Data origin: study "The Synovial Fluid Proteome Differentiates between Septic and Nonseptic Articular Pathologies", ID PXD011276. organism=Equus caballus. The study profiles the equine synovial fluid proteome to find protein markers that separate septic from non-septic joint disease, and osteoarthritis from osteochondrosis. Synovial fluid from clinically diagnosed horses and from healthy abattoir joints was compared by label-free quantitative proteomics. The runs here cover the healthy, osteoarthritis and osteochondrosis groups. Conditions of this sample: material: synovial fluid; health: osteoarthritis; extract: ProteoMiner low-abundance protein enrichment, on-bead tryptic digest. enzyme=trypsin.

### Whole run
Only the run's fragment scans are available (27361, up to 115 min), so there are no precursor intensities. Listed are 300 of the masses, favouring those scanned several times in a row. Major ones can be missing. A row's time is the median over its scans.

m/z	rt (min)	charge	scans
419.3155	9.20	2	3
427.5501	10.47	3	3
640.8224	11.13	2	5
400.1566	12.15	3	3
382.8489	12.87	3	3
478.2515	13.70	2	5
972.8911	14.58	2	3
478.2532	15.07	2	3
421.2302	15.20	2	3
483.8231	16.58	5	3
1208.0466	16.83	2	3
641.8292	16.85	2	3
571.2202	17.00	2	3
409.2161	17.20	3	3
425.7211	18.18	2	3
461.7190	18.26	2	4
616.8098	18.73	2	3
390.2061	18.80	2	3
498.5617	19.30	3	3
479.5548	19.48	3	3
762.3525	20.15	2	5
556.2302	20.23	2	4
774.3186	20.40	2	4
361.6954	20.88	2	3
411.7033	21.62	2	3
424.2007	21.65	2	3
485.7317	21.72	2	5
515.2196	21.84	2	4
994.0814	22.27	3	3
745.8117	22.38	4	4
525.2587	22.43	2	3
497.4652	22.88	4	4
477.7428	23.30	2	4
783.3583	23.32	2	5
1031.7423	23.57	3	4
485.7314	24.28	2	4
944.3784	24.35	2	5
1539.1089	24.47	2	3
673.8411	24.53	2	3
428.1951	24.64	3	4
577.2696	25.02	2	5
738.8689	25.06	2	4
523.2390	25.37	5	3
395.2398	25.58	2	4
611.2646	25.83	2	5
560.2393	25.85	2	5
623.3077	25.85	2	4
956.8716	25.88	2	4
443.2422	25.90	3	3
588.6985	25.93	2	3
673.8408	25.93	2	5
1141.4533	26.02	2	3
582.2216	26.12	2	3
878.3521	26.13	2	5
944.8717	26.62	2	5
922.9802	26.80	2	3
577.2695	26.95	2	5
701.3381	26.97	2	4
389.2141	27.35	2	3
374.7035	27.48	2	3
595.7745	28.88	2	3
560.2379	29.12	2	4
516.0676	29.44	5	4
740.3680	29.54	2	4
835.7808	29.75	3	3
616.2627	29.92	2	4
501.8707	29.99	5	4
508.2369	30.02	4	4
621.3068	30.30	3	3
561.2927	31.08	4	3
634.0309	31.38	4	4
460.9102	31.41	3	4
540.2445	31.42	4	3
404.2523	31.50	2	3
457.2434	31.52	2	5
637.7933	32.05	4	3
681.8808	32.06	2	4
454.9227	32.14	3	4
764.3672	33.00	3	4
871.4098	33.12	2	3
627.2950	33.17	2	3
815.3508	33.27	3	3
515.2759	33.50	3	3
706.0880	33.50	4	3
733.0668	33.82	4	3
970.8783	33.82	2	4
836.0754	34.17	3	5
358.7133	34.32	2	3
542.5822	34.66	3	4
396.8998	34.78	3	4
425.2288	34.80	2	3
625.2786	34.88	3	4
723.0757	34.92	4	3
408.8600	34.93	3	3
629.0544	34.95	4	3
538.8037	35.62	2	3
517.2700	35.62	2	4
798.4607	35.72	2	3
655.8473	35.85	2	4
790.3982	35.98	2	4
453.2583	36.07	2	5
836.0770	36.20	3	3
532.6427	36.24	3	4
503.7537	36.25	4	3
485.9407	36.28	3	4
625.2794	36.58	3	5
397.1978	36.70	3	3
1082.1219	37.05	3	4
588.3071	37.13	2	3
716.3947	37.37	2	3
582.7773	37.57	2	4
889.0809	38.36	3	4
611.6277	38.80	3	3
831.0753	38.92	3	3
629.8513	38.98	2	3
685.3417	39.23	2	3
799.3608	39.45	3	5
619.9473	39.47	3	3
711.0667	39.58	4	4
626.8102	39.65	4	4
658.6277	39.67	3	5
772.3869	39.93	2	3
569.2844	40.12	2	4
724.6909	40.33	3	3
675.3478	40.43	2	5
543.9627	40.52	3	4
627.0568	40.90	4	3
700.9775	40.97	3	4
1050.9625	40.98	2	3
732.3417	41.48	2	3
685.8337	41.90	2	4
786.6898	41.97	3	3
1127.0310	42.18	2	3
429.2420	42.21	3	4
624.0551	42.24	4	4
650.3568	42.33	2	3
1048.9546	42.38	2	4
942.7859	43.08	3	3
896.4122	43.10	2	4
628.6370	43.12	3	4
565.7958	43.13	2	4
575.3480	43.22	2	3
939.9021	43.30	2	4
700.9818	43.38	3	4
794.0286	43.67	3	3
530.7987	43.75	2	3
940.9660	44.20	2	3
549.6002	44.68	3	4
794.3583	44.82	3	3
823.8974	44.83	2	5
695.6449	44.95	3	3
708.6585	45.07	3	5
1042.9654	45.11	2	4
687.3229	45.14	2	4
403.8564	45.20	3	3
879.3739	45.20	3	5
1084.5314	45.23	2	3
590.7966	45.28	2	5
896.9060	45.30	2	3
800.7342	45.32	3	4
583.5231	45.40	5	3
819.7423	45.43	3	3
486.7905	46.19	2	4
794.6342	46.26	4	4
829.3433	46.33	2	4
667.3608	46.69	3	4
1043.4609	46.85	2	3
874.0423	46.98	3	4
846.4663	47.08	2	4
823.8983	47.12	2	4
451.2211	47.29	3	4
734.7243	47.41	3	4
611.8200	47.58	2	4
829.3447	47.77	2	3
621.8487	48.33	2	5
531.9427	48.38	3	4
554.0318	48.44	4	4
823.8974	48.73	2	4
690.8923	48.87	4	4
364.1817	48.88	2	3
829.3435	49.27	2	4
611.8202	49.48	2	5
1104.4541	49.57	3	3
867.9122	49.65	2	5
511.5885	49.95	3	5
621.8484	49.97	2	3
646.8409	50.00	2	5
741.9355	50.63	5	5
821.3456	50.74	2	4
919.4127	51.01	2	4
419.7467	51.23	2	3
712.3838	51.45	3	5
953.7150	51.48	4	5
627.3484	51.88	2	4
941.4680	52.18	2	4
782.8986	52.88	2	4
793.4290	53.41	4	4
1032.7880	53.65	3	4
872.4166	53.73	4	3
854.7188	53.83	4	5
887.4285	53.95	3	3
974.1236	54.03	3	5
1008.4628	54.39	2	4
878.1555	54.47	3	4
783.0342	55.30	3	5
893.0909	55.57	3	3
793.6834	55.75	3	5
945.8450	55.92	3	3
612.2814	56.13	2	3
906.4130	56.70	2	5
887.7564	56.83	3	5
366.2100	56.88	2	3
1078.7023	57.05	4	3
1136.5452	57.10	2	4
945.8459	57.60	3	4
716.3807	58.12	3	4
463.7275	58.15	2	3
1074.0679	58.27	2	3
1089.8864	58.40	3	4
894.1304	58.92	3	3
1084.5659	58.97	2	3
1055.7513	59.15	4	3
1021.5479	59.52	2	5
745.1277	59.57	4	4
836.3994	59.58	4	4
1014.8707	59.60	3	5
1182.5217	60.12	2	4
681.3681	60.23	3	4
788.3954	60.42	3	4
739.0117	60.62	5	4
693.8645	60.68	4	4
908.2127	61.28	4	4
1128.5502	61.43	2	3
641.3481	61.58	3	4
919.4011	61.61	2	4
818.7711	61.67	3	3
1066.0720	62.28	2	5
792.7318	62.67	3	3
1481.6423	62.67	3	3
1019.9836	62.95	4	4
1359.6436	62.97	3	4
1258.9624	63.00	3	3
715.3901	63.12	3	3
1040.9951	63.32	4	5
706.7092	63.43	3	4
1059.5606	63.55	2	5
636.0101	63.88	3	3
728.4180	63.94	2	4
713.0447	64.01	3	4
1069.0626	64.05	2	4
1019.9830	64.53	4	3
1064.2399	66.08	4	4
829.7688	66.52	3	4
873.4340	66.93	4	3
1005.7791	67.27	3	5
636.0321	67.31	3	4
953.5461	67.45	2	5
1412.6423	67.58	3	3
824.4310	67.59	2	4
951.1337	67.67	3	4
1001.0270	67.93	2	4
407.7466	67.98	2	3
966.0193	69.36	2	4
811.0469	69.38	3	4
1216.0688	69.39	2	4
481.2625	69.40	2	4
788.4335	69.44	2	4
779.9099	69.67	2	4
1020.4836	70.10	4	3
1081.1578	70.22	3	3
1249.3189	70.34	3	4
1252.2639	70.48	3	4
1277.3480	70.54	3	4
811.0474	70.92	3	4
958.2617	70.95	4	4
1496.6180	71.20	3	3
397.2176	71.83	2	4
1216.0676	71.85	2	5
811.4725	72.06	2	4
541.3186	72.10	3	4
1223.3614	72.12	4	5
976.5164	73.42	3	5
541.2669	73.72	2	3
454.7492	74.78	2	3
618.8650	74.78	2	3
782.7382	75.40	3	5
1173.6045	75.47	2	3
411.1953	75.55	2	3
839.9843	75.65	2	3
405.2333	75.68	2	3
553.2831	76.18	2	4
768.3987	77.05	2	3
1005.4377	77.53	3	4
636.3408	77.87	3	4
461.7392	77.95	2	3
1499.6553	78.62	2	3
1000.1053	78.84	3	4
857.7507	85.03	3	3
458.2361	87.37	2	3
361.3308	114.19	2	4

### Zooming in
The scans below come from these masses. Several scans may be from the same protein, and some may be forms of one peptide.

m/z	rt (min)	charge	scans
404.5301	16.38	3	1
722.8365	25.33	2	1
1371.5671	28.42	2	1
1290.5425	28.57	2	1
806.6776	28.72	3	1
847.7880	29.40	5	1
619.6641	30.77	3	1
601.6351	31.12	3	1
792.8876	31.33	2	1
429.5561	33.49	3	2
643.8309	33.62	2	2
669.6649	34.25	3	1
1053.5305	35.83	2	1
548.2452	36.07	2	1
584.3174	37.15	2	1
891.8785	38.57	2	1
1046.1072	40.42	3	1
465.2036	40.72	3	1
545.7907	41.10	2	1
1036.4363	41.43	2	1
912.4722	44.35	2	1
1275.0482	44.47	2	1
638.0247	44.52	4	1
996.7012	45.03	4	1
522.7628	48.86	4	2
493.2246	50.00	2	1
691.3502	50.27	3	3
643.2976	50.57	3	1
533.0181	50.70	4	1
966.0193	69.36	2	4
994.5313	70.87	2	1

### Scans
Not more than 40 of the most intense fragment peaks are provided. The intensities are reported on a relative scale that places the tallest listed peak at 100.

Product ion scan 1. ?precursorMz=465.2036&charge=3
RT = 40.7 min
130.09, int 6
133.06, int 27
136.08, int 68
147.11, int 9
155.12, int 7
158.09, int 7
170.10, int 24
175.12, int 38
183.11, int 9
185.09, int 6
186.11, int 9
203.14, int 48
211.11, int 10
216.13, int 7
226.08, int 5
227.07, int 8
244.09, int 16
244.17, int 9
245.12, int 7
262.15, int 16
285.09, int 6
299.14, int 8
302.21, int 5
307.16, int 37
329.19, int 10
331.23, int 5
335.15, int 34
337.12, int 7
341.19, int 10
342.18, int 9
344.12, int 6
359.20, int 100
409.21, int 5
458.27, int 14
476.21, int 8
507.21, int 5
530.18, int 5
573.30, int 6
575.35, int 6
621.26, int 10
Candidates, best first:
1) DQYYNIDVPSR and an aluminium ion in place of three protons (+23.958 Da), position not fixed by the fragments (very likely)
Identified fragments: y1 (175.12) | y2 (262.15) | y3 (359.20) | y4 (458.27) | y5 (573.30) | y1-NH3 (158.09) | y2-NH3 (245.12) | y3-H2O (341.19) | y3-NH3 (342.18) | internal PS (185.09) | Y immonium (136.08)

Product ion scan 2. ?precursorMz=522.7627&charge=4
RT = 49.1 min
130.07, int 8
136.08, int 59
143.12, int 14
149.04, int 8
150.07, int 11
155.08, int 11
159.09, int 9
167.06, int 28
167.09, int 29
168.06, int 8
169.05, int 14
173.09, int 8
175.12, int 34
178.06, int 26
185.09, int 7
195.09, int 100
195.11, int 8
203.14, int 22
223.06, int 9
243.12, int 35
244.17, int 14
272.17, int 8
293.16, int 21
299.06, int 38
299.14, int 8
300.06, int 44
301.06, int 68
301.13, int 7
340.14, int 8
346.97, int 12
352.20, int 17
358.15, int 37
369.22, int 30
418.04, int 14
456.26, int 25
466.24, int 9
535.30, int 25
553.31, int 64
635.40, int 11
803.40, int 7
Candidates, best first:
1) GHYFWM(+15.99)LRPFSPPSPPR (very likely)
Identified fragments: y1 (175.12) | y2 (272.17) | y3 (369.22) | y4 (456.26) | y5 (553.31) | b2 (195.09) | b3 (358.15) | y3-NH3 (352.20) | y5-H2O (535.30) | b3-H2O (340.14) | a2 (167.09) | internal SP (185.09) | internal PP (195.11) | internal HY (301.13) | Y immonium (136.08) | W immonium (159.09)

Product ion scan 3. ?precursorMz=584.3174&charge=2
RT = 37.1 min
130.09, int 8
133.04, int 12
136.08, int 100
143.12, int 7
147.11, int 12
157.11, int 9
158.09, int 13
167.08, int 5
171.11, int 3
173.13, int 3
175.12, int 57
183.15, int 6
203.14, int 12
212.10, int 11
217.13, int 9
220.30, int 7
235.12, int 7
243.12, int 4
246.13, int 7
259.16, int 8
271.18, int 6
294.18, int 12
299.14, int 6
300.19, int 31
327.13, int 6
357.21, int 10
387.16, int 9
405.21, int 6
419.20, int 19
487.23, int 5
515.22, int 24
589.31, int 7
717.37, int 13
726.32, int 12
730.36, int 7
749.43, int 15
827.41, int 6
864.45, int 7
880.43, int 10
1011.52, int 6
Candidates, best first:
1) RFN(+0.98)GLQYLR (near certain)
Identified fragments: y1 (175.12) | y6 (749.43) | y7 (864.45) | y8 (1011.52) | b3 (419.20) | b5 (589.31) | b6 (717.37) | b7 (880.43) | y1-H2O (157.11) | y1-NH3 (158.09) | y2-NH3 (271.18) | internal GL-CO (143.12) | internal GL (171.11) | internal LQY (405.21) | Y immonium (136.08)

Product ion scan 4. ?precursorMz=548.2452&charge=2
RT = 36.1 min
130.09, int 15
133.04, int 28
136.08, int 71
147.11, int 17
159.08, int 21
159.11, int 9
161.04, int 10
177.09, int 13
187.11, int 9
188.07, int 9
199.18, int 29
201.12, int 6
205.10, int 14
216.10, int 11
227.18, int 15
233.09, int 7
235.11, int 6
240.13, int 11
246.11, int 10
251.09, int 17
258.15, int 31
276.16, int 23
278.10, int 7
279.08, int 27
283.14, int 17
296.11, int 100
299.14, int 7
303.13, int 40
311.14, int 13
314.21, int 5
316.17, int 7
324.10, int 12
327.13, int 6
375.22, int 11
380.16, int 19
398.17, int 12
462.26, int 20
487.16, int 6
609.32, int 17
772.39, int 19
Candidates, best first:
1) C(+57.02)YYFSVEK (near certain)
Identified fragments: y1 (147.11) | y2 (276.16) | y3 (375.22) | y4 (462.26) | y5 (609.32) | y6 (772.39) | b2 (324.10) | b3 (487.16) | y1-NH3 (130.09) | y2-H2O (258.15) | a1 (133.04) | a2 (296.11) | internal SV-CO (159.11) | internal SV (187.11) | internal FS (235.11) | internal YF-CO (283.14) | internal YY-CO (299.14) | internal YF (311.14) | internal YY (327.13) | internal YFS-H2O (380.16) | internal YFS (398.17) | Y immonium (136.08)

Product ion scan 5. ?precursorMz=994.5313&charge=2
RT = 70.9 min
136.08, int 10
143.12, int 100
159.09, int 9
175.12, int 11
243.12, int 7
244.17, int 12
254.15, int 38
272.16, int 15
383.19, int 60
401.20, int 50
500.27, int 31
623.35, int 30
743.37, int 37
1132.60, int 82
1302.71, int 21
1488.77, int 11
Candidates, best first:
1) (+57.02)-ITEVWGIPSPIDTVFTR (likely)
Identified fragments: y1 (175.12) | y5 (623.35) | y10 (1132.60) | y12 (1302.71) | y13 (1488.77) | b2 (272.16) | b3 (401.20) | b4 (500.27) | b6 (743.37) | b2-H2O (254.15) | b3-H2O (383.19) | a1 (143.12) | a2 (244.17) | W immonium (159.09)

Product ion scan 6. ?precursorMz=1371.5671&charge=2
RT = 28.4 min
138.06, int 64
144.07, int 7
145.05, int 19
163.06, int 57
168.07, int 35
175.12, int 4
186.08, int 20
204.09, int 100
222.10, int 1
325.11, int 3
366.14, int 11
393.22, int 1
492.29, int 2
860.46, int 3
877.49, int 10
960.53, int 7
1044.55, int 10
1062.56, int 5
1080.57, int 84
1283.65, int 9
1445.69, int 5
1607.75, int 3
Candidates, best first:
1) N(+1864.63)GTLVAFR (very likely)
Identified fragments: y1 (175.12) | y3 (393.22) | y4 (492.29) | HexNAc fragment oxonium (138.06) | HexNAc fragment oxonium (144.07) | HexNAc-2H2O oxonium (168.07) | HexNAc-H2O oxonium (186.08) | HexNAc oxonium (204.09) | HexHexNAc oxonium (366.14) | Y0 (877.49) | Y1 (1080.57) | Y2 (1283.65) | Y3 (1445.69) | Y4 (1607.75)

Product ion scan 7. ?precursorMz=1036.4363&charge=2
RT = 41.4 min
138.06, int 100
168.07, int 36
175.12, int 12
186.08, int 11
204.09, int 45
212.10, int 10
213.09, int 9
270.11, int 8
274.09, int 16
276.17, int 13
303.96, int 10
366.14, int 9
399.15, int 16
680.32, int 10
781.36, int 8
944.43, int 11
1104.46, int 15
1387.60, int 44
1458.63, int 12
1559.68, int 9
Candidates, best first:
1) NPDGETAPWC(+57.02)YTTSSETR (near certain)
Identified fragments: y1 (175.12) | y2 (276.17) | y6 (680.32) | y7 (781.36) | y8 (944.43) | y9 (1104.46) | y11 (1387.60) | y12 (1458.63) | y13 (1559.68) | b2 (212.10) | b4-H2O (366.14) | internal PDG (270.11) | internal PDGE (399.15)

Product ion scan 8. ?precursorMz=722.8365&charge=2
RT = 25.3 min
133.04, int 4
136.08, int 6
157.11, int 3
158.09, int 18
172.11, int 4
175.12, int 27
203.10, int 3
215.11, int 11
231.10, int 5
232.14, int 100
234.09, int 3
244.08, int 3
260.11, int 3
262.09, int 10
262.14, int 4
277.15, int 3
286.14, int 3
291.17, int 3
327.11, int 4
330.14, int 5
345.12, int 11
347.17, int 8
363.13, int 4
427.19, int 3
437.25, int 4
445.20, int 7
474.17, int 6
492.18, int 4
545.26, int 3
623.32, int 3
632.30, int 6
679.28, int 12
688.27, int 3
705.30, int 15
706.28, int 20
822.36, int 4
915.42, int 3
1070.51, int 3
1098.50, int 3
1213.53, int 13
Candidates, best first:
1) VC(+57.02)NRYEYLN(+0.98)GR (near certain)
Identified fragments: y1 (175.12) | y2 (232.14) | y3 (347.17) | y5 (623.32) | y7 (915.42) | b2 (260.11) | b6 (822.36) | b8 (1098.50) | b9 (1213.53) | y1-H2O (157.11) | y1-NH3 (158.09) | y2-NH3 (215.11) | y3-NH3 (330.14) | a8 (1070.51) | internal YL (277.15) | internal LN(+0.98)G (286.14) | C(cam) immonium (133.04) | Y immonium (136.08)

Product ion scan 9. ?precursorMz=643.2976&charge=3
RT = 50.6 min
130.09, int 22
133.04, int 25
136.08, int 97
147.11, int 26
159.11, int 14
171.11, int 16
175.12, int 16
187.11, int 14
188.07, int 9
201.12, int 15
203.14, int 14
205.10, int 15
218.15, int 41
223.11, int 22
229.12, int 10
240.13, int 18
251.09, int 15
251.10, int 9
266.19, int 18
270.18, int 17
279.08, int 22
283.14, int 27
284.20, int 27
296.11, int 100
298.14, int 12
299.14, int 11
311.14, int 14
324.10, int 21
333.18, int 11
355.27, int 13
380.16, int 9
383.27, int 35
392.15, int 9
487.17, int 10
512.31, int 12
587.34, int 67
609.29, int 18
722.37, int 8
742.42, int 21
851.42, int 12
Against scan 4, the neutral mass is about 832.40 Da heavier. Shared peaks include scan 4's b2, b3 and y1.
Candidates, best first:
1) C(+57.02)YYFSVEKEIFEDAK (near certain)
Identified fragments: y1 (147.11) | y2 (218.15) | y3 (333.18) | y5 (609.29) | y6 (722.37) | y7 (851.42) | b2 (324.10) | b3 (487.17) | y1-NH3 (130.09) | y2-NH3 (201.12) | a1 (133.04) | a2 (296.11) | internal SV-CO (159.11) | internal SV (187.11) | internal VE (229.12) | internal YF-CO (283.14) | internal YF (311.14) | internal FED (392.15) | Y immonium (136.08)

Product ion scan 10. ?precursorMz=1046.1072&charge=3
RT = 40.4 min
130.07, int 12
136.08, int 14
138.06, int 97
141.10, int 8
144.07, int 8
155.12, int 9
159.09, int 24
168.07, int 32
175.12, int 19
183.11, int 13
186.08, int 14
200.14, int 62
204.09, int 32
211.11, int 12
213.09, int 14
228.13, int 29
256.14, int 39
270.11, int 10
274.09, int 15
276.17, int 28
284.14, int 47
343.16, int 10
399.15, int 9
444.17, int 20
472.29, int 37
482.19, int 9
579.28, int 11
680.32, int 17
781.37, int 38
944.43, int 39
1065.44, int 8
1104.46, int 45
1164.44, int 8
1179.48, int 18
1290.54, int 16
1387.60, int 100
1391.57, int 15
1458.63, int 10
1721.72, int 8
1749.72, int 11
Against scan 7, this peptide measures about 1064.44 Da heavier. The peaks in common include scan 7's y1, y2, y6, y7, y8, y9, y11 and y12.
Candidates, best first:
1) NLDENYC(+57.02)RNPDGETAPWC(+57.02)YTTSSETR (near certain)
Identified fragments: y1 (175.12) | y2 (276.17) | y5 (579.28) | y6 (680.32) | y7 (781.37) | y8 (944.43) | y9 (1104.46) | y10 (1290.54) | y11 (1387.60) | y12 (1458.63) | b2 (228.13) | b3 (343.16) | b8 (1065.44) | b9 (1179.48) | b11 (1391.57) | b15 (1749.72) | b2-NH3 (211.11) | a2 (200.14) | a15 (1721.72) | internal PD (213.09) | internal PW-CO (256.14) | internal PDG (270.11) | internal PW (284.14) | internal PDGE (399.15) | internal PWC(+57.02) (444.17) | Y immonium (136.08) | W immonium (159.09)

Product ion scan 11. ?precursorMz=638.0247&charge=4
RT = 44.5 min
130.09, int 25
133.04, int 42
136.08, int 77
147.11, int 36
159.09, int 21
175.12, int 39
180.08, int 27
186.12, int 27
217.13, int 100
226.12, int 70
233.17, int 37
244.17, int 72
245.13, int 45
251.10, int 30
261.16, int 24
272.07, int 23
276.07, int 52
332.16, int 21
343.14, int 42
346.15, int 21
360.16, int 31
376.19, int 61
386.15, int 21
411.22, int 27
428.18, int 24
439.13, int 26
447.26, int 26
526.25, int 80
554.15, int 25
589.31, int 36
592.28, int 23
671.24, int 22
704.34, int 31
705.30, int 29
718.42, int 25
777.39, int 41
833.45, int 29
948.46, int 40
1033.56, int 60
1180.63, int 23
Candidates, best first:
1) LFDYC(+57.02)DVPQC(+57.02)ESSPFDC(+57.02)GKPK (very likely)
Identified fragments: y1 (147.11) | y2 (244.17) | y5 (589.31) | y6 (704.34) | y8 (948.46) | b2 (261.16) | b3 (376.19) | y1-NH3 (130.09) | a2 (233.17) | internal SPF (332.16) | internal C(+57.02)GK (346.15) | internal PFD (360.16) | internal PQC(+57.02) (386.15) | internal DYC(+57.02) (439.13) | internal DYC(+57.02)D (554.15) | C(cam) immonium (133.04) | Y immonium (136.08)

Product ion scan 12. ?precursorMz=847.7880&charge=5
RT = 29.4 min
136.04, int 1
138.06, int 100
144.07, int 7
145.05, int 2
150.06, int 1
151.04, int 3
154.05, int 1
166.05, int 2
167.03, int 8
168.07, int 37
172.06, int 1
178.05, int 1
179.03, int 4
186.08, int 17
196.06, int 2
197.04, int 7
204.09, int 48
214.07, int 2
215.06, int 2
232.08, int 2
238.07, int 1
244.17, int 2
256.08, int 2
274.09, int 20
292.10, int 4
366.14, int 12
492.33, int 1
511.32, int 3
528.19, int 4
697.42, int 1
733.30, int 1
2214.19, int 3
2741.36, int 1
Candidates, best first:
1) KLHINHNNLTESVGPLPK with an N-glycan of about 2223 Da, composition not settled, taking the precursor as the M+1 isotope peak (very likely)
Identified fragments: y2 (244.17) | y5 (511.32) | y7 (697.42) | b4 (492.33) | HexNAc fragment oxonium (138.06) | HexNAc fragment oxonium (144.07) | HexNAc-2H2O oxonium (168.07) | HexNAc-H2O oxonium (186.08) | HexNAc oxonium (204.09) | HexHexNAc oxonium (366.14) | Hex2HexNAc oxonium (528.19) | Y1 (2214.19) | Y4 (2741.36)

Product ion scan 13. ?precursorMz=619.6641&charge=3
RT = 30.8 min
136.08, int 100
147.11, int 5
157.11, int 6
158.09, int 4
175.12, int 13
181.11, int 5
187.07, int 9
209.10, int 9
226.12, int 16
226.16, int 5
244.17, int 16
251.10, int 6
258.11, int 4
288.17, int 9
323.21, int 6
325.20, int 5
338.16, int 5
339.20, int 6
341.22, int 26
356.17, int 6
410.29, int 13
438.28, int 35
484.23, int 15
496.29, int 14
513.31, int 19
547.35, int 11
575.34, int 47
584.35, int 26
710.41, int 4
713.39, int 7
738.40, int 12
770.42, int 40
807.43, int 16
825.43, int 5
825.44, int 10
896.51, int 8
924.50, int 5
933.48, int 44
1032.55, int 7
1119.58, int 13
Candidates, best first:
1) RPAIHYSVYGEAPQIR (near certain)
Identified fragments: y1 (175.12) | y4 (513.31) | y5 (584.35) | y6 (713.39) | y7 (770.42) | y8 (933.48) | y9 (1032.55) | y10 (1119.58) | b3 (325.20) | b4 (438.28) | b5 (575.34) | b5 2+ (288.17) | b6 (738.40) | b7 (825.44) | b8 (924.50) | y1-H2O (157.11) | y1-NH3 (158.09) | y4-NH3 (496.29) | b7-H2O (807.43) | a4 (410.29) | a5 (547.35) | a6 (710.41) | a8 (896.51) | internal GE (187.07) | internal PQ (226.12) | internal YS (251.10) | internal GEA (258.11) | internal PQI (339.20) | Y immonium (136.08)

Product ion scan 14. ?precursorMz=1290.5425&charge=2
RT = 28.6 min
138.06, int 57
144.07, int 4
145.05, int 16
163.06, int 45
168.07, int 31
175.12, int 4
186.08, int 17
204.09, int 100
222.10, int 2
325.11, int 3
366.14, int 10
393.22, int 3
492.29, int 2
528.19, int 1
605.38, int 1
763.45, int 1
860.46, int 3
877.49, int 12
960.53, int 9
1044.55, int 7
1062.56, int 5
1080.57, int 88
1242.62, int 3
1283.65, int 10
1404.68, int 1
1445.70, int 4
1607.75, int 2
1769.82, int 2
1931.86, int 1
Candidates, best first:
1) N(+1702.58)GTLVAFR (very likely)
Identified fragments: y1 (175.12) | y3 (393.22) | y4 (492.29) | y5 (605.38) | y7 (763.45) | HexNAc fragment oxonium (138.06) | HexNAc fragment oxonium (144.07) | HexNAc-2H2O oxonium (168.07) | HexNAc-H2O oxonium (186.08) | HexNAc oxonium (204.09) | HexHexNAc oxonium (366.14) | Hex2HexNAc oxonium (528.19) | Y0 (877.49) | Y1 (1080.57) | Y2 (1283.65) | Y3 (1445.70) | Y4 (1607.75) | Y5 (1769.82)

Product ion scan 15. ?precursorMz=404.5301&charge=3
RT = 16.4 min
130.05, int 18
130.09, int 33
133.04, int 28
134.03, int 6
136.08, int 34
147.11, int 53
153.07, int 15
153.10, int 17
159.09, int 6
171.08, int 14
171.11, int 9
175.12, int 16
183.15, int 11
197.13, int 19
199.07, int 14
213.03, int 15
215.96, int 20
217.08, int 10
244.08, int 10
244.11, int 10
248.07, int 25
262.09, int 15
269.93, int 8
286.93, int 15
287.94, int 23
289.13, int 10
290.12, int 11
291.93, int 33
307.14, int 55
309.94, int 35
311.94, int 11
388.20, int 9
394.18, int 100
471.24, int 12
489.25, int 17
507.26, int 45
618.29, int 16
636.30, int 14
Candidates, best first:
1) KVC(+57.02)TSELSC(+57.02)K (near certain)
Identified fragments: y1 (147.11) | y2 (307.14) | y3 (394.18) | y4 (507.26) | y5 (636.30) | b3 (388.20) | b4 (489.25) | y1-NH3 (130.09) | y2-H2O (289.13) | y2-NH3 (290.12) | y5-H2O (618.29) | b4-H2O (471.24) | internal SE-H2O (199.07) | internal SE (217.08) | internal C(+57.02)T-H2O (244.08) | internal SC(+57.02) (248.07) | internal C(+57.02)T (262.09) | C(cam) immonium (133.04)

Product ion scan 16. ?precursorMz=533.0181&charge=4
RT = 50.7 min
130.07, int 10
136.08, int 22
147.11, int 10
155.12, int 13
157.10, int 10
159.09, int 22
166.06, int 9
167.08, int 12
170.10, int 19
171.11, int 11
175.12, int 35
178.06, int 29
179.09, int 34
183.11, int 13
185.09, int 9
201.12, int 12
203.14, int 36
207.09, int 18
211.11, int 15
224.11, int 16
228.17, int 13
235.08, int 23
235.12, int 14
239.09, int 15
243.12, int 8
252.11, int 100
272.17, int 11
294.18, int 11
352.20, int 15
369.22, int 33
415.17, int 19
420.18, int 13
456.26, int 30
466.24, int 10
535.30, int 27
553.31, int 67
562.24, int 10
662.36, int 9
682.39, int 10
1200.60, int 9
Relative to scan 2, this peptide measures about 41.02 Da heavier. Shared peaks include scan 2's y1, y2, y3, y4 and y5.
Candidates, best first:
1) (+57.02)-GHYFWMLRPFSPPSPPR (likely)
Identified fragments: y1 (175.12) | y2 (272.17) | y3 (369.22) | y4 (456.26) | y5 (553.31) | b2 (252.11) | b3 (415.17) | b4 (562.24) | y3-NH3 (352.20) | y5-H2O (535.30) | a2 (224.11) | internal SP-CO (157.10) | internal SP-H2O (167.08) | internal SP (185.09) | Y immonium (136.08) | W immonium (159.09)

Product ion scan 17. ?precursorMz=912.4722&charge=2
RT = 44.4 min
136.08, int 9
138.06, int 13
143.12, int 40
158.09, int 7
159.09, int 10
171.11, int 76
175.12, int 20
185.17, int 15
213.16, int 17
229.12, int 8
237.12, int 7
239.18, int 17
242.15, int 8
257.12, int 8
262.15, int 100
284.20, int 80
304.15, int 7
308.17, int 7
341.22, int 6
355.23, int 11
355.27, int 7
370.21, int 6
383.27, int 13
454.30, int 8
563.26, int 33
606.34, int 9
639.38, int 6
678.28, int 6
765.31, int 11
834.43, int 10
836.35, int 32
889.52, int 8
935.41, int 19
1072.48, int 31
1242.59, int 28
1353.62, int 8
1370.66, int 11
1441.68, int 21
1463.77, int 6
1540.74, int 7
Candidates, best first:
1) AVLVAQGLHVASDWDSR (near certain)
Identified fragments: y1 (175.12) | y2 (262.15) | y4 (563.26) | y5 (678.28) | y6 (765.31) | y7 (836.35) | y8 (935.41) | y9 (1072.48) | y11 (1242.59) | y12 (1370.66) | y13 (1441.68) | y14 (1540.74) | b2 (171.11) | b3 (284.20) | b4 (383.27) | b5 (454.30) | b7 (639.38) | b9 (889.52) | y1-NH3 (158.09) | y12-NH3 (1353.62) | a2 (143.12) | a4 (355.27) | internal VL-CO (185.17) | internal VL (213.16) | internal AQG (257.12) | internal GLH (308.17) | internal AQGL (370.21) | W immonium (159.09)

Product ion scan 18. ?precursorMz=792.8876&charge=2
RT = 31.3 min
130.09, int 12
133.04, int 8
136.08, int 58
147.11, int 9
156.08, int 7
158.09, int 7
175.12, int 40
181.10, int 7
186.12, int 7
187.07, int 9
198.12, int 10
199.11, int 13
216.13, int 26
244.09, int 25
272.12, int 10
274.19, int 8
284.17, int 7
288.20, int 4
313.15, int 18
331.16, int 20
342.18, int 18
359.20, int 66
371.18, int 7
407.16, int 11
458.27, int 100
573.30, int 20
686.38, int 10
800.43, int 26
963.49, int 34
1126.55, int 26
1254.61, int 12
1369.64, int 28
Relative to scan 1, the neutral mass is about 191.17 Da heavier. The peaks in common include scan 1's y1, y3, y4 and y5.
Candidates, best first:
1) SKDQYYNIDVPSR (near certain)
Identified fragments: y1 (175.12) | y3 (359.20) | y4 (458.27) | y5 (573.30) | y6 (686.38) | y7 (800.43) | y8 (963.49) | y9 (1126.55) | y10 (1254.61) | y11 (1369.64) | b2 (216.13) | b3 (331.16) | y1-NH3 (158.09) | y3-NH3 (342.18) | b2-H2O (198.12) | b2-NH3 (199.11) | b3-H2O (313.15) | internal DQ (244.09) | internal DQY (407.16) | Y immonium (136.08)

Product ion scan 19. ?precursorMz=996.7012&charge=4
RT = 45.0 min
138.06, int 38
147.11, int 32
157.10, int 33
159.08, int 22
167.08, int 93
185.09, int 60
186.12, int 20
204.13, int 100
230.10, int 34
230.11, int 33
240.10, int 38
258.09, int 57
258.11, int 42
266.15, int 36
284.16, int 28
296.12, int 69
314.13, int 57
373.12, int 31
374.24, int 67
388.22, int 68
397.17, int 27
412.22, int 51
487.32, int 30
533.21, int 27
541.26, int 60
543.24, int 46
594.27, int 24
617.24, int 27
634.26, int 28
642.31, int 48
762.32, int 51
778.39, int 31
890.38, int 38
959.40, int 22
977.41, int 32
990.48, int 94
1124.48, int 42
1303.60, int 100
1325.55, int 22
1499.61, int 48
Candidates, best first:
1) RC(+57.02)SETQQSFSNSSPTDTQVPSVQEPSEPDC(+57.02)MLGIGK (very likely)
Identified fragments: y1 (147.11) | y2 (204.13) | y4 (374.24) | y5 (487.32) | y7 (778.39) | y9 (990.48) | y12 (1303.60) | b4 (533.21) | b5 (634.26) | b6 (762.32) | b7 (890.38) | b8 (977.41) | b9 (1124.48) | b11 (1325.55) | b13 (1499.61) | y2-H2O (186.12) | b8-H2O (959.40) | internal SP-CO (157.10) | internal SP-H2O (167.08) | internal SP (185.09) | internal TQ (230.11) | internal QE-H2O (240.10) | internal QE (258.11) | internal VPS-H2O (266.15) | internal VPS (284.16) | internal PTD-H2O (296.12) | internal PTD (314.13) | internal PDC(+57.02) (373.12) | internal QVPS (412.22) | internal PSVQE (541.26) | internal PTDTQ (543.24) | internal PDC(+57.02)ML (617.24) | internal PTDTQV (642.31)

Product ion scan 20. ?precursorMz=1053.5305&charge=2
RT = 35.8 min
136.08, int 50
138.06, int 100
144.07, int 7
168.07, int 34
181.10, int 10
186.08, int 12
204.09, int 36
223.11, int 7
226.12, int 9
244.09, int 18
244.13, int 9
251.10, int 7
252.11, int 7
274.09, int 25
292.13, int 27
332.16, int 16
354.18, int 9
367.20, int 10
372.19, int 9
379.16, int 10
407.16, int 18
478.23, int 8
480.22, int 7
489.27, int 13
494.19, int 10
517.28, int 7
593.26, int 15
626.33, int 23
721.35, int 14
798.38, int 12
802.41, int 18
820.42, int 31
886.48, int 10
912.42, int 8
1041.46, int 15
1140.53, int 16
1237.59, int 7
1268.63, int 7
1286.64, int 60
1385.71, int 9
Candidates, best first:
1) VSYQDKVPSTDFLHNEVK (very likely)
Identified fragments: y4 (489.27) | y5 (626.33) | y7 (886.48) | y11 (1286.64) | y12 (1385.71) | b4 (478.23) | b5 (593.26) | b6 (721.35) | b7 (820.42) | y11-H2O (1268.63) | b3-H2O (332.16) | b7-H2O (802.41) | internal QDK (372.19) | internal SYQ (379.16) | internal YQD (407.16) | internal HNEV (480.22) | internal SYQD (494.19) | Y immonium (136.08)

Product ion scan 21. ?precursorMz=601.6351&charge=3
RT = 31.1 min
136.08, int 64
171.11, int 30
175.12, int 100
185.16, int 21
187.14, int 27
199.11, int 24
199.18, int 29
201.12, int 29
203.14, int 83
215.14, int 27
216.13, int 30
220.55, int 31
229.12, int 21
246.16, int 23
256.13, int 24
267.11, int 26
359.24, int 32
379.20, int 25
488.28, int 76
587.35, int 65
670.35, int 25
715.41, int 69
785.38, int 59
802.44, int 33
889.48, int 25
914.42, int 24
Candidates, best first:
1) LLRDGDDESSGAVELAR (near certain)
Identified fragments: y1 (175.12) | y2 (246.16) | y3 (359.24) | y4 (488.28) | y5 (587.35) | y7 (715.41) | y8 (802.44) | y9 (889.48) | b6 (670.35) | b7 (785.38) | b8 (914.42) | a2 (199.18) | internal AV (171.11) | internal VE-CO (201.12) | internal VE (229.12)

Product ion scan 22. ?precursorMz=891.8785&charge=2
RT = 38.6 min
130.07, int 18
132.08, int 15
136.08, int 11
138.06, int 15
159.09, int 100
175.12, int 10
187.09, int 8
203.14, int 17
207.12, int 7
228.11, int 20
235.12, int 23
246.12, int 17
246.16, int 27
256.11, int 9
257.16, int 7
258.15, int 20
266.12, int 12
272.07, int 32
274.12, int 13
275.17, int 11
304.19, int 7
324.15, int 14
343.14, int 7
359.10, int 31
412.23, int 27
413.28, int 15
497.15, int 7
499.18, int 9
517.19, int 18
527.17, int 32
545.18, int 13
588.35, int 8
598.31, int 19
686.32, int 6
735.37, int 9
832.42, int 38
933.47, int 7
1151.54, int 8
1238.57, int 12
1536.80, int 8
Candidates, best first:
1) C(+57.02)Q(-17.03)SWSSMTPHWHQK (likely)
Identified fragments: y2 (275.17) | y3 (412.23) | y4 (598.31) | y5 (735.37) | y6 (832.42) | y7 (933.47) | y9 (1151.54) | y10 (1238.57) | b2 (272.07) | b3 (359.10) | b4 (545.18) | y2-H2O (257.16) | y2-NH3 (258.15) | b4-H2O (527.17) | a4 (517.19) | internal PH-CO (207.12) | internal PH (235.12) | internal SW-CO (246.12) | internal SW-H2O (256.11) | internal HQ (266.12) | internal SW (274.12) | internal HW (324.15) | internal PHWHQ (686.32) | W immonium (159.09)

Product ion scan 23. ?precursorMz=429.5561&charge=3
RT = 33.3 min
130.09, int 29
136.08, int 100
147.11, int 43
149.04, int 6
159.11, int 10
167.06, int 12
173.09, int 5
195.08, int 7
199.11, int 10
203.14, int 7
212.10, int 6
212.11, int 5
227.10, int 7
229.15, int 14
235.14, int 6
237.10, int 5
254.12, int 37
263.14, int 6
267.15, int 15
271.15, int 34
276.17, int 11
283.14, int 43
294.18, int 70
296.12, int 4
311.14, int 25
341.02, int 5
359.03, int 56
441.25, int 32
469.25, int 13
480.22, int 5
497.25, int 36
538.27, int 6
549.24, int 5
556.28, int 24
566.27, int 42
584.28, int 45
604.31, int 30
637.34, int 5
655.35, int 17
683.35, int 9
Candidates, best first:
1) NRPESVYFFK (near certain)
Identified fragments: y1 (147.11) | y2 (294.18) | y3 (441.25) | y4 (604.31) | b2 (271.15) | b4 (497.25) | b5 (584.28) | b6 (683.35) | y1-NH3 (130.09) | y2-H2O (276.17) | b2-NH3 (254.12) | b4-NH3 (480.22) | b5-H2O (566.27) | a4 (469.25) | a5 (556.28) | a6 (655.35) | internal PE-CO (199.11) | internal PE (227.10) | internal VY-CO (235.14) | internal VY (263.14) | internal YF-CO (283.14) | internal YF (311.14) | Y immonium (136.08)

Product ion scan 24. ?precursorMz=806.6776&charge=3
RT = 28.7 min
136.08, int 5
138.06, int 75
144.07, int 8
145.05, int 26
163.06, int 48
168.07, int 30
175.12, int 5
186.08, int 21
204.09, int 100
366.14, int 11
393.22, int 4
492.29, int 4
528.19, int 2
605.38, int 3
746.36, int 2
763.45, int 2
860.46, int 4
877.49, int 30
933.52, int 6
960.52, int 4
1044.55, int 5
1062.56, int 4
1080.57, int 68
Candidates, best first:
1) N(+1540.53)GTLVAFR (very likely)
Identified fragments: y1 (175.12) | y3 (393.22) | y4 (492.29) | y5 (605.38) | y7 (763.45) | HexNAc fragment oxonium (138.06) | HexNAc fragment oxonium (144.07) | HexNAc-2H2O oxonium (168.07) | HexNAc-H2O oxonium (186.08) | HexNAc oxonium (204.09) | HexHexNAc oxonium (366.14) | Hex2HexNAc oxonium (528.19) | Y0 (877.49) | Y1 (1080.57)

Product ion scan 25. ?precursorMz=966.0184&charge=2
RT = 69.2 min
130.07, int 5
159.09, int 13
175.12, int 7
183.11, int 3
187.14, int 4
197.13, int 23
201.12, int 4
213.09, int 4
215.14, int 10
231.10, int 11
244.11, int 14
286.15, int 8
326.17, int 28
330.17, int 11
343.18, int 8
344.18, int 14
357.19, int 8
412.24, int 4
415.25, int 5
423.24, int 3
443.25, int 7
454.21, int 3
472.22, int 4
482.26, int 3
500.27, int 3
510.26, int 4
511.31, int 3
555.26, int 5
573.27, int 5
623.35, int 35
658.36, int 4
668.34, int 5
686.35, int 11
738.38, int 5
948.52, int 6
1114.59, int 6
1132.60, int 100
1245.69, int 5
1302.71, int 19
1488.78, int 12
Candidates, best first:
1) ITEVWGIPSPIDTVFTR (near certain)
Identified fragments: y1 (175.12) | y3 (423.24) | y5 (623.35) | y6 (738.38) | y8 (948.52) | y10 (1132.60) | y11 (1245.69) | y12 (1302.71) | y13 (1488.78) | b2 (215.14) | b3 (344.18) | b4 (443.25) | b6 (686.35) | y10-H2O (1114.59) | b2-H2O (197.13) | b3-H2O (326.17) | b6-H2O (668.34) | a2 (187.14) | a4 (415.25) | a6 (658.36) | internal TV-H2O (183.11) | internal TV (201.12) | internal TE-H2O (213.09) | internal TE (231.10) | internal WG (244.11) | internal VW (286.15) | internal TEV (330.17) | internal VWG (343.18) | internal WGI (357.19) | internal EVWG (472.22) | internal PSPID (510.26) | W immonium (159.09)

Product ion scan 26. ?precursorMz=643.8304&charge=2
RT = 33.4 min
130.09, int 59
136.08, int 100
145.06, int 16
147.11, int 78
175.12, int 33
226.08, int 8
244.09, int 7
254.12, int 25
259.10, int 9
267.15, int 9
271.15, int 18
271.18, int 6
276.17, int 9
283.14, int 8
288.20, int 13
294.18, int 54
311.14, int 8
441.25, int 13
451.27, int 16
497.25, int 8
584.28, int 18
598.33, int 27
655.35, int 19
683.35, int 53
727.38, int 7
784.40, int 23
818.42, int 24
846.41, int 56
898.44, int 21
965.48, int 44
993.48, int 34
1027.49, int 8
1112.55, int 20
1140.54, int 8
Same neutral mass as scan 23, in a different charge state and at about the same time. Shared peaks include that scan's b2, b4, b5, b6, y1, y2 and y3.
Candidates, best first:
1) NRPESVYFFK (near certain)
Identified fragments: y1 (147.11) | y2 (294.18) | y3 (441.25) | b2 (271.15) | b4 (497.25) | b5 (584.28) | b6 (683.35) | b7 (846.41) | b8 (993.48) | b9 (1140.54) | y1-NH3 (130.09) | y2-H2O (276.17) | b2-NH3 (254.12) | a6 (655.35) | a7 (818.42) | a8 (965.48) | a9 (1112.55) | internal YF-CO (283.14) | internal YF (311.14) | Y immonium (136.08)
Apparently also in the isolation window: SGNENGEFYLR [z=2] - b2 (145.06) | y1 (175.12) | b3 (259.10) | y2 (288.20) | y3 (451.27) | y4 (598.33) | y5 (727.38) | y6 (784.40) | y7 (898.44) | y8 (1027.49)

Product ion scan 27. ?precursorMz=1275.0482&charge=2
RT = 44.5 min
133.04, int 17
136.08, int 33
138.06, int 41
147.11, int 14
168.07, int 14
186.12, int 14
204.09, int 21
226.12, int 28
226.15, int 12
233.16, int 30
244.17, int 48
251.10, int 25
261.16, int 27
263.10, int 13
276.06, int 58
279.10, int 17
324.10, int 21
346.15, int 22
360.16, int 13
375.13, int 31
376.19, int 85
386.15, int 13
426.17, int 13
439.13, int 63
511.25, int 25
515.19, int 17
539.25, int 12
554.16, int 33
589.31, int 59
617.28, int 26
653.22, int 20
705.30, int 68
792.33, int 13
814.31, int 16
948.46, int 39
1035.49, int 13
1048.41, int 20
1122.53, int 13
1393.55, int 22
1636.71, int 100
The same neutral mass as scan 11, at another charge and at about the same time. Recurring here: that scan's b2, b3, y1, y2, y5 and y8.
Candidates, best first:
1) LFDYC(+57.02)DVPQC(+57.02)ESSPFDC(+57.02)GKPK (near certain)
Identified fragments: y1 (147.11) | y2 (244.17) | y5 (589.31) | y8 (948.46) | y9 (1035.49) | y10 (1122.53) | y14 (1636.71) | b2 (261.16) | b3 (376.19) | b4 (539.25) | b6 (814.31) | y2-H2O (226.15) | y11-H2O 2+ (617.28) | a2 (233.16) | a4 (511.25) | internal GK (186.12) | internal PQ (226.12) | internal DY-CO (251.10) | internal FD (263.10) | internal C(+57.02)D (276.06) | internal DY (279.10) | internal YC(+57.02) (324.10) | internal C(+57.02)GK (346.15) | internal PFD (360.16) | internal C(+57.02)DV (375.13) | internal PQC(+57.02) (386.15) | internal FDY (426.17) | internal DYC(+57.02) (439.13) | internal PQC(+57.02)E (515.19) | internal DYC(+57.02)D (554.16) | internal PFDC(+57.02)GK (705.30) | C(cam) immonium (133.04) | Y immonium (136.08)

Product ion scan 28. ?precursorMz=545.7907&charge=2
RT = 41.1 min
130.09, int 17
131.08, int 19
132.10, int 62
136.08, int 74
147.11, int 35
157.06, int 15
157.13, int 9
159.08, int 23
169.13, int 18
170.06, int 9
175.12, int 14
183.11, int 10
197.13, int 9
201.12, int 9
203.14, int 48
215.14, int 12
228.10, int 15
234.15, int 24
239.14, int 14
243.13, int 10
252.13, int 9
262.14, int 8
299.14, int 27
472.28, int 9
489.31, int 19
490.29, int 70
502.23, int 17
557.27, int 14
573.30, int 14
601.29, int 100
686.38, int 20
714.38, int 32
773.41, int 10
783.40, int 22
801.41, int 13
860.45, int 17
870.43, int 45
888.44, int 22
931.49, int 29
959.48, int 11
Candidates, best first:
1) DRETVLSSAL (near certain)
Identified fragments: y1 (132.10) | y2 (203.14) | y5 (490.29) | b4 (502.23) | b5 (601.29) | b6 (714.38) | b7 (801.41) | b8 (888.44) | b9 (959.48) | y5-H2O (472.28) | b7-H2O (783.40) | b8-H2O (870.43) | a5 (573.30) | a6 (686.38) | a7 (773.41) | a8 (860.45) | a9 (931.49) | internal SA-CO (131.08) | internal SA (159.08) | internal TV-H2O (183.11) | internal TV (201.12)

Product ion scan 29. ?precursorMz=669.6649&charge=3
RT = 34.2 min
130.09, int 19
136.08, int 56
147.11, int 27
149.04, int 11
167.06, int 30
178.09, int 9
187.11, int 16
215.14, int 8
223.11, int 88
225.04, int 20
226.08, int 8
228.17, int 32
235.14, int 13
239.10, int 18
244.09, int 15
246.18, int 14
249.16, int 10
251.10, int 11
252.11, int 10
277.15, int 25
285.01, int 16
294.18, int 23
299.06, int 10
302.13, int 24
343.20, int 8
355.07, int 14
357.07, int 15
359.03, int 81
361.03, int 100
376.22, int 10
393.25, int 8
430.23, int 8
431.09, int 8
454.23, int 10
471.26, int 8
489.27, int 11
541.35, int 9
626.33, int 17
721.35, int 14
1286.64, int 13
Relative to scan 20, this peptide measures about 99.07 Da lighter. The peaks in common include that scan's y4, y5 and y11. Shifted by that mass: that scan's b7 to 721.35 (b6 here).
Candidates, best first:
1) SYQDKVPSTDFLHNEVK (very likely)
Identified fragments: y1 (147.11) | y2 (246.18) | y4 (489.27) | y5 (626.33) | y11 (1286.64) | b2 (251.10) | b6 (721.35) | y1-NH3 (130.09) | y2-H2O (228.17) | y4-H2O (471.26) | a2 (223.11) | internal DKV (343.20) | Y immonium (136.08)

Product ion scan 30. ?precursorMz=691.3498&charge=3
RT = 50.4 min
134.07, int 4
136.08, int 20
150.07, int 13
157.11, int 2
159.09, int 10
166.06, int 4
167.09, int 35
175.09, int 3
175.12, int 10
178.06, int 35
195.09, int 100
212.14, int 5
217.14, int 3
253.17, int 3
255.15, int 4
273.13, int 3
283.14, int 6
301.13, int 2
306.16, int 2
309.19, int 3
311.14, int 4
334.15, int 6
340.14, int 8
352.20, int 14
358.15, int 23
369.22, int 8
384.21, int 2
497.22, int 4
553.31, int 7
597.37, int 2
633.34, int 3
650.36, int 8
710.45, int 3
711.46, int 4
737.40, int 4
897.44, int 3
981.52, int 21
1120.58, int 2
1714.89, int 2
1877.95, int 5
Against scan 2, this peptide measures about 15.99 Da lighter. Recurring here: that scan's b2, b3, y1, y3 and y5.
Candidates, best first:
1) GHYFWMLRPFSPPSPPR (near certain)
Identified fragments: y1 (175.12) | y3 (369.22) | y5 (553.31) | y6 (650.36) | y7 (737.40) | y9 (981.52) | y14 (1714.89) | y15 (1877.95) | b2 (195.09) | b3 (358.15) | y1-H2O (157.11) | y2-NH3 (255.15) | y3-NH3 (352.20) | y6-NH3 (633.34) | b3-H2O (340.14) | a2 (167.09) | internal HY-CO (273.13) | internal YF-CO (283.14) | internal HY (301.13) | internal FW-CO (306.16) | internal YF (311.14) | internal FW (334.15) | internal YFW (497.22) | Y immonium (136.08) | W immonium (159.09)

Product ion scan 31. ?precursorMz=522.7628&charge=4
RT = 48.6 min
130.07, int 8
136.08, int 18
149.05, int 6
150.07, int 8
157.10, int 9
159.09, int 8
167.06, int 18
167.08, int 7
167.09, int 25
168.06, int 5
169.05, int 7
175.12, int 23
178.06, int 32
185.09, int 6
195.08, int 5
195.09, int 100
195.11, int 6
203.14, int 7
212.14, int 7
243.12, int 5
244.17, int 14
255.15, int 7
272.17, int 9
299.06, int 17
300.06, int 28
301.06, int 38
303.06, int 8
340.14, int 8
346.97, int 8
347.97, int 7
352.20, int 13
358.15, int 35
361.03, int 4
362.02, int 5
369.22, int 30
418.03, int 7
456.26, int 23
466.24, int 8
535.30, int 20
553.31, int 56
The same precursor as scan 2. The peaks in common include that scan's b2, b3, y1, y2, y3, y4 and y5.
Candidates, best first:
1) GHYFWM(+15.99)LRPFSPPSPPR (very likely)
Identified fragments: y1 (175.12) | y2 (272.17) | y3 (369.22) | y4 (456.26) | y5 (553.31) | b2 (195.09) | b3 (358.15) | y2-NH3 (255.15) | y3-NH3 (352.20) | y5-H2O (535.30) | b3-H2O (340.14) | a2 (167.09) | internal SP-CO (157.10) | internal SP-H2O (167.08) | internal SP (185.09) | internal PP (195.11) | Y immonium (136.08) | W immonium (159.09)

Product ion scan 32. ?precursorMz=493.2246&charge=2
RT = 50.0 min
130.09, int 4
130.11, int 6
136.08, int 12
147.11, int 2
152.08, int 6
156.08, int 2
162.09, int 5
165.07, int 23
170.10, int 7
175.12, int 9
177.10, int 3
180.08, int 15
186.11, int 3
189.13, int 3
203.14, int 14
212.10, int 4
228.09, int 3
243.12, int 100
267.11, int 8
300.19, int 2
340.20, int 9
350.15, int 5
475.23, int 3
Candidates, best first: unidentified

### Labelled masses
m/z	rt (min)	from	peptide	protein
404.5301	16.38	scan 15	KVC(+57.02)TSELSC(+57.02)K	SMB domain-containing protein (F6VTD3)
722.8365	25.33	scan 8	VC(+57.02)NRYEYLN(+0.98)GR	PLG
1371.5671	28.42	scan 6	N(+1864.63)GTLVAFR	SMB domain-containing protein (F6VTD3)
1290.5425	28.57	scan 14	N(+1702.58)GTLVAFR	SMB domain-containing protein (F6VTD3)
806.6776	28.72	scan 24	N(+1540.53)GTLVAFR	SMB domain-containing protein (F6VTD3)
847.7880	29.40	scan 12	KLHINHNNLTESVGPLPK carrying about 2223 Da of N-glycan of unsettled composition, taking the precursor as the M+1 isotope peak	LUM
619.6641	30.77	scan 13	RPAIHYSVYGEAPQIR	SMB domain-containing protein (F6VTD3)
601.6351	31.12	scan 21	LLRDGDDESSGAVELAR	NID2
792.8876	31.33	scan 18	SKDQYYNIDVPSR	SMB domain-containing protein (F6VTD3)
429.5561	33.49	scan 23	NRPESVYFFK	SMB domain-containing protein (F6VTD3)
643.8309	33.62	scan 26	NRPESVYFFK	SMB domain-containing protein (F6VTD3)
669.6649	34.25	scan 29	SYQDKVPSTDFLHNEVK	SMB domain-containing protein (F6VTD3)
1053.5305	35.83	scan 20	VSYQDKVPSTDFLHNEVK	SMB domain-containing protein (F6VTD3)
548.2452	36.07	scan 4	C(+57.02)YYFSVEK	COLEC12
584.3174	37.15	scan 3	RFN(+0.98)GLQYLR	LUM
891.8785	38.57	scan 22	C(+57.02)Q(-17.03)SWSSMTPHWHQK (uncertain)	PLG, if the peptide is right
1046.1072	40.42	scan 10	NLDENYC(+57.02)RNPDGETAPWC(+57.02)YTTSSETR	PLG
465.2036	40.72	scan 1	DQYYNIDVPSR and an aluminium ion in place of three protons (+23.958 Da), position not fixed by the fragments	SMB domain-containing protein (F6VTD3)
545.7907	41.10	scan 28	DRETVLSSAL	COLEC12
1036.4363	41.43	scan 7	NPDGETAPWC(+57.02)YTTSSETR	PLG
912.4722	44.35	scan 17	AVLVAQGLHVASDWDSR	SPP1
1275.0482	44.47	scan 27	LFDYC(+57.02)DVPQC(+57.02)ESSPFDC(+57.02)GKPK	PLG
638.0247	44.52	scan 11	LFDYC(+57.02)DVPQC(+57.02)ESSPFDC(+57.02)GKPK	PLG
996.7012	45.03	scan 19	RC(+57.02)SETQQSFSNSSPTDTQVPSVQEPSEPDC(+57.02)MLGIGK	PLG
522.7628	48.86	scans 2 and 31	GHYFWM(+15.99)LRPFSPPSPPR	SMB domain-containing protein (F6VTD3)
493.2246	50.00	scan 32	no label	-
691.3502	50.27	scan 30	GHYFWMLRPFSPPSPPR	SMB domain-containing protein (F6VTD3)
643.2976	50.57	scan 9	C(+57.02)YYFSVEKEIFEDAK	COLEC12
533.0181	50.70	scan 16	(+57.02)-GHYFWMLRPFSPPSPPR (uncertain)	SMB domain-containing protein (F6VTD3), if the peptide is right
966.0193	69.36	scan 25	ITEVWGIPSPIDTVFTR	SMB domain-containing protein (F6VTD3)
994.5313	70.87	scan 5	(+57.02)-ITEVWGIPSPIDTVFTR (uncertain)	SMB domain-containing protein (F6VTD3), if the peptide is right

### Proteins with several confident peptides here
- Scans 1, 2, 6, 13, 14, 15, 18, 20, 23, 24, 25, 26, 29, 30 and 31: 10 peptides of SMB domain-containing protein (F6VTD3). These scans cover residues 62-71, 125-149, 151-167, 220-229, 251-266, 291-308 and 341-353 of its 374 residues. Scans 5 and 16 may belong here too.
- Scans 3 and 12: 2 peptides of Lumican (LUM, A0A9L0T021). These scans cover residues 136-153 and 243-251 of its 354 residues.
- Scans 4, 9 and 28: 3 peptides of Collectin-12 (COLEC12, A0A9L0TQZ5). These scans cover residues 658-672 and 773-782 of its 782 residues.
- Scans 7, 8, 10, 11, 19 and 27: 5 peptides of Plasminogen (PLG, A0A9L0SQ87). These scans cover residues 385-410, 520-555, 619-639 and 796-806 of its 878 residues. Scan 22 may belong here too.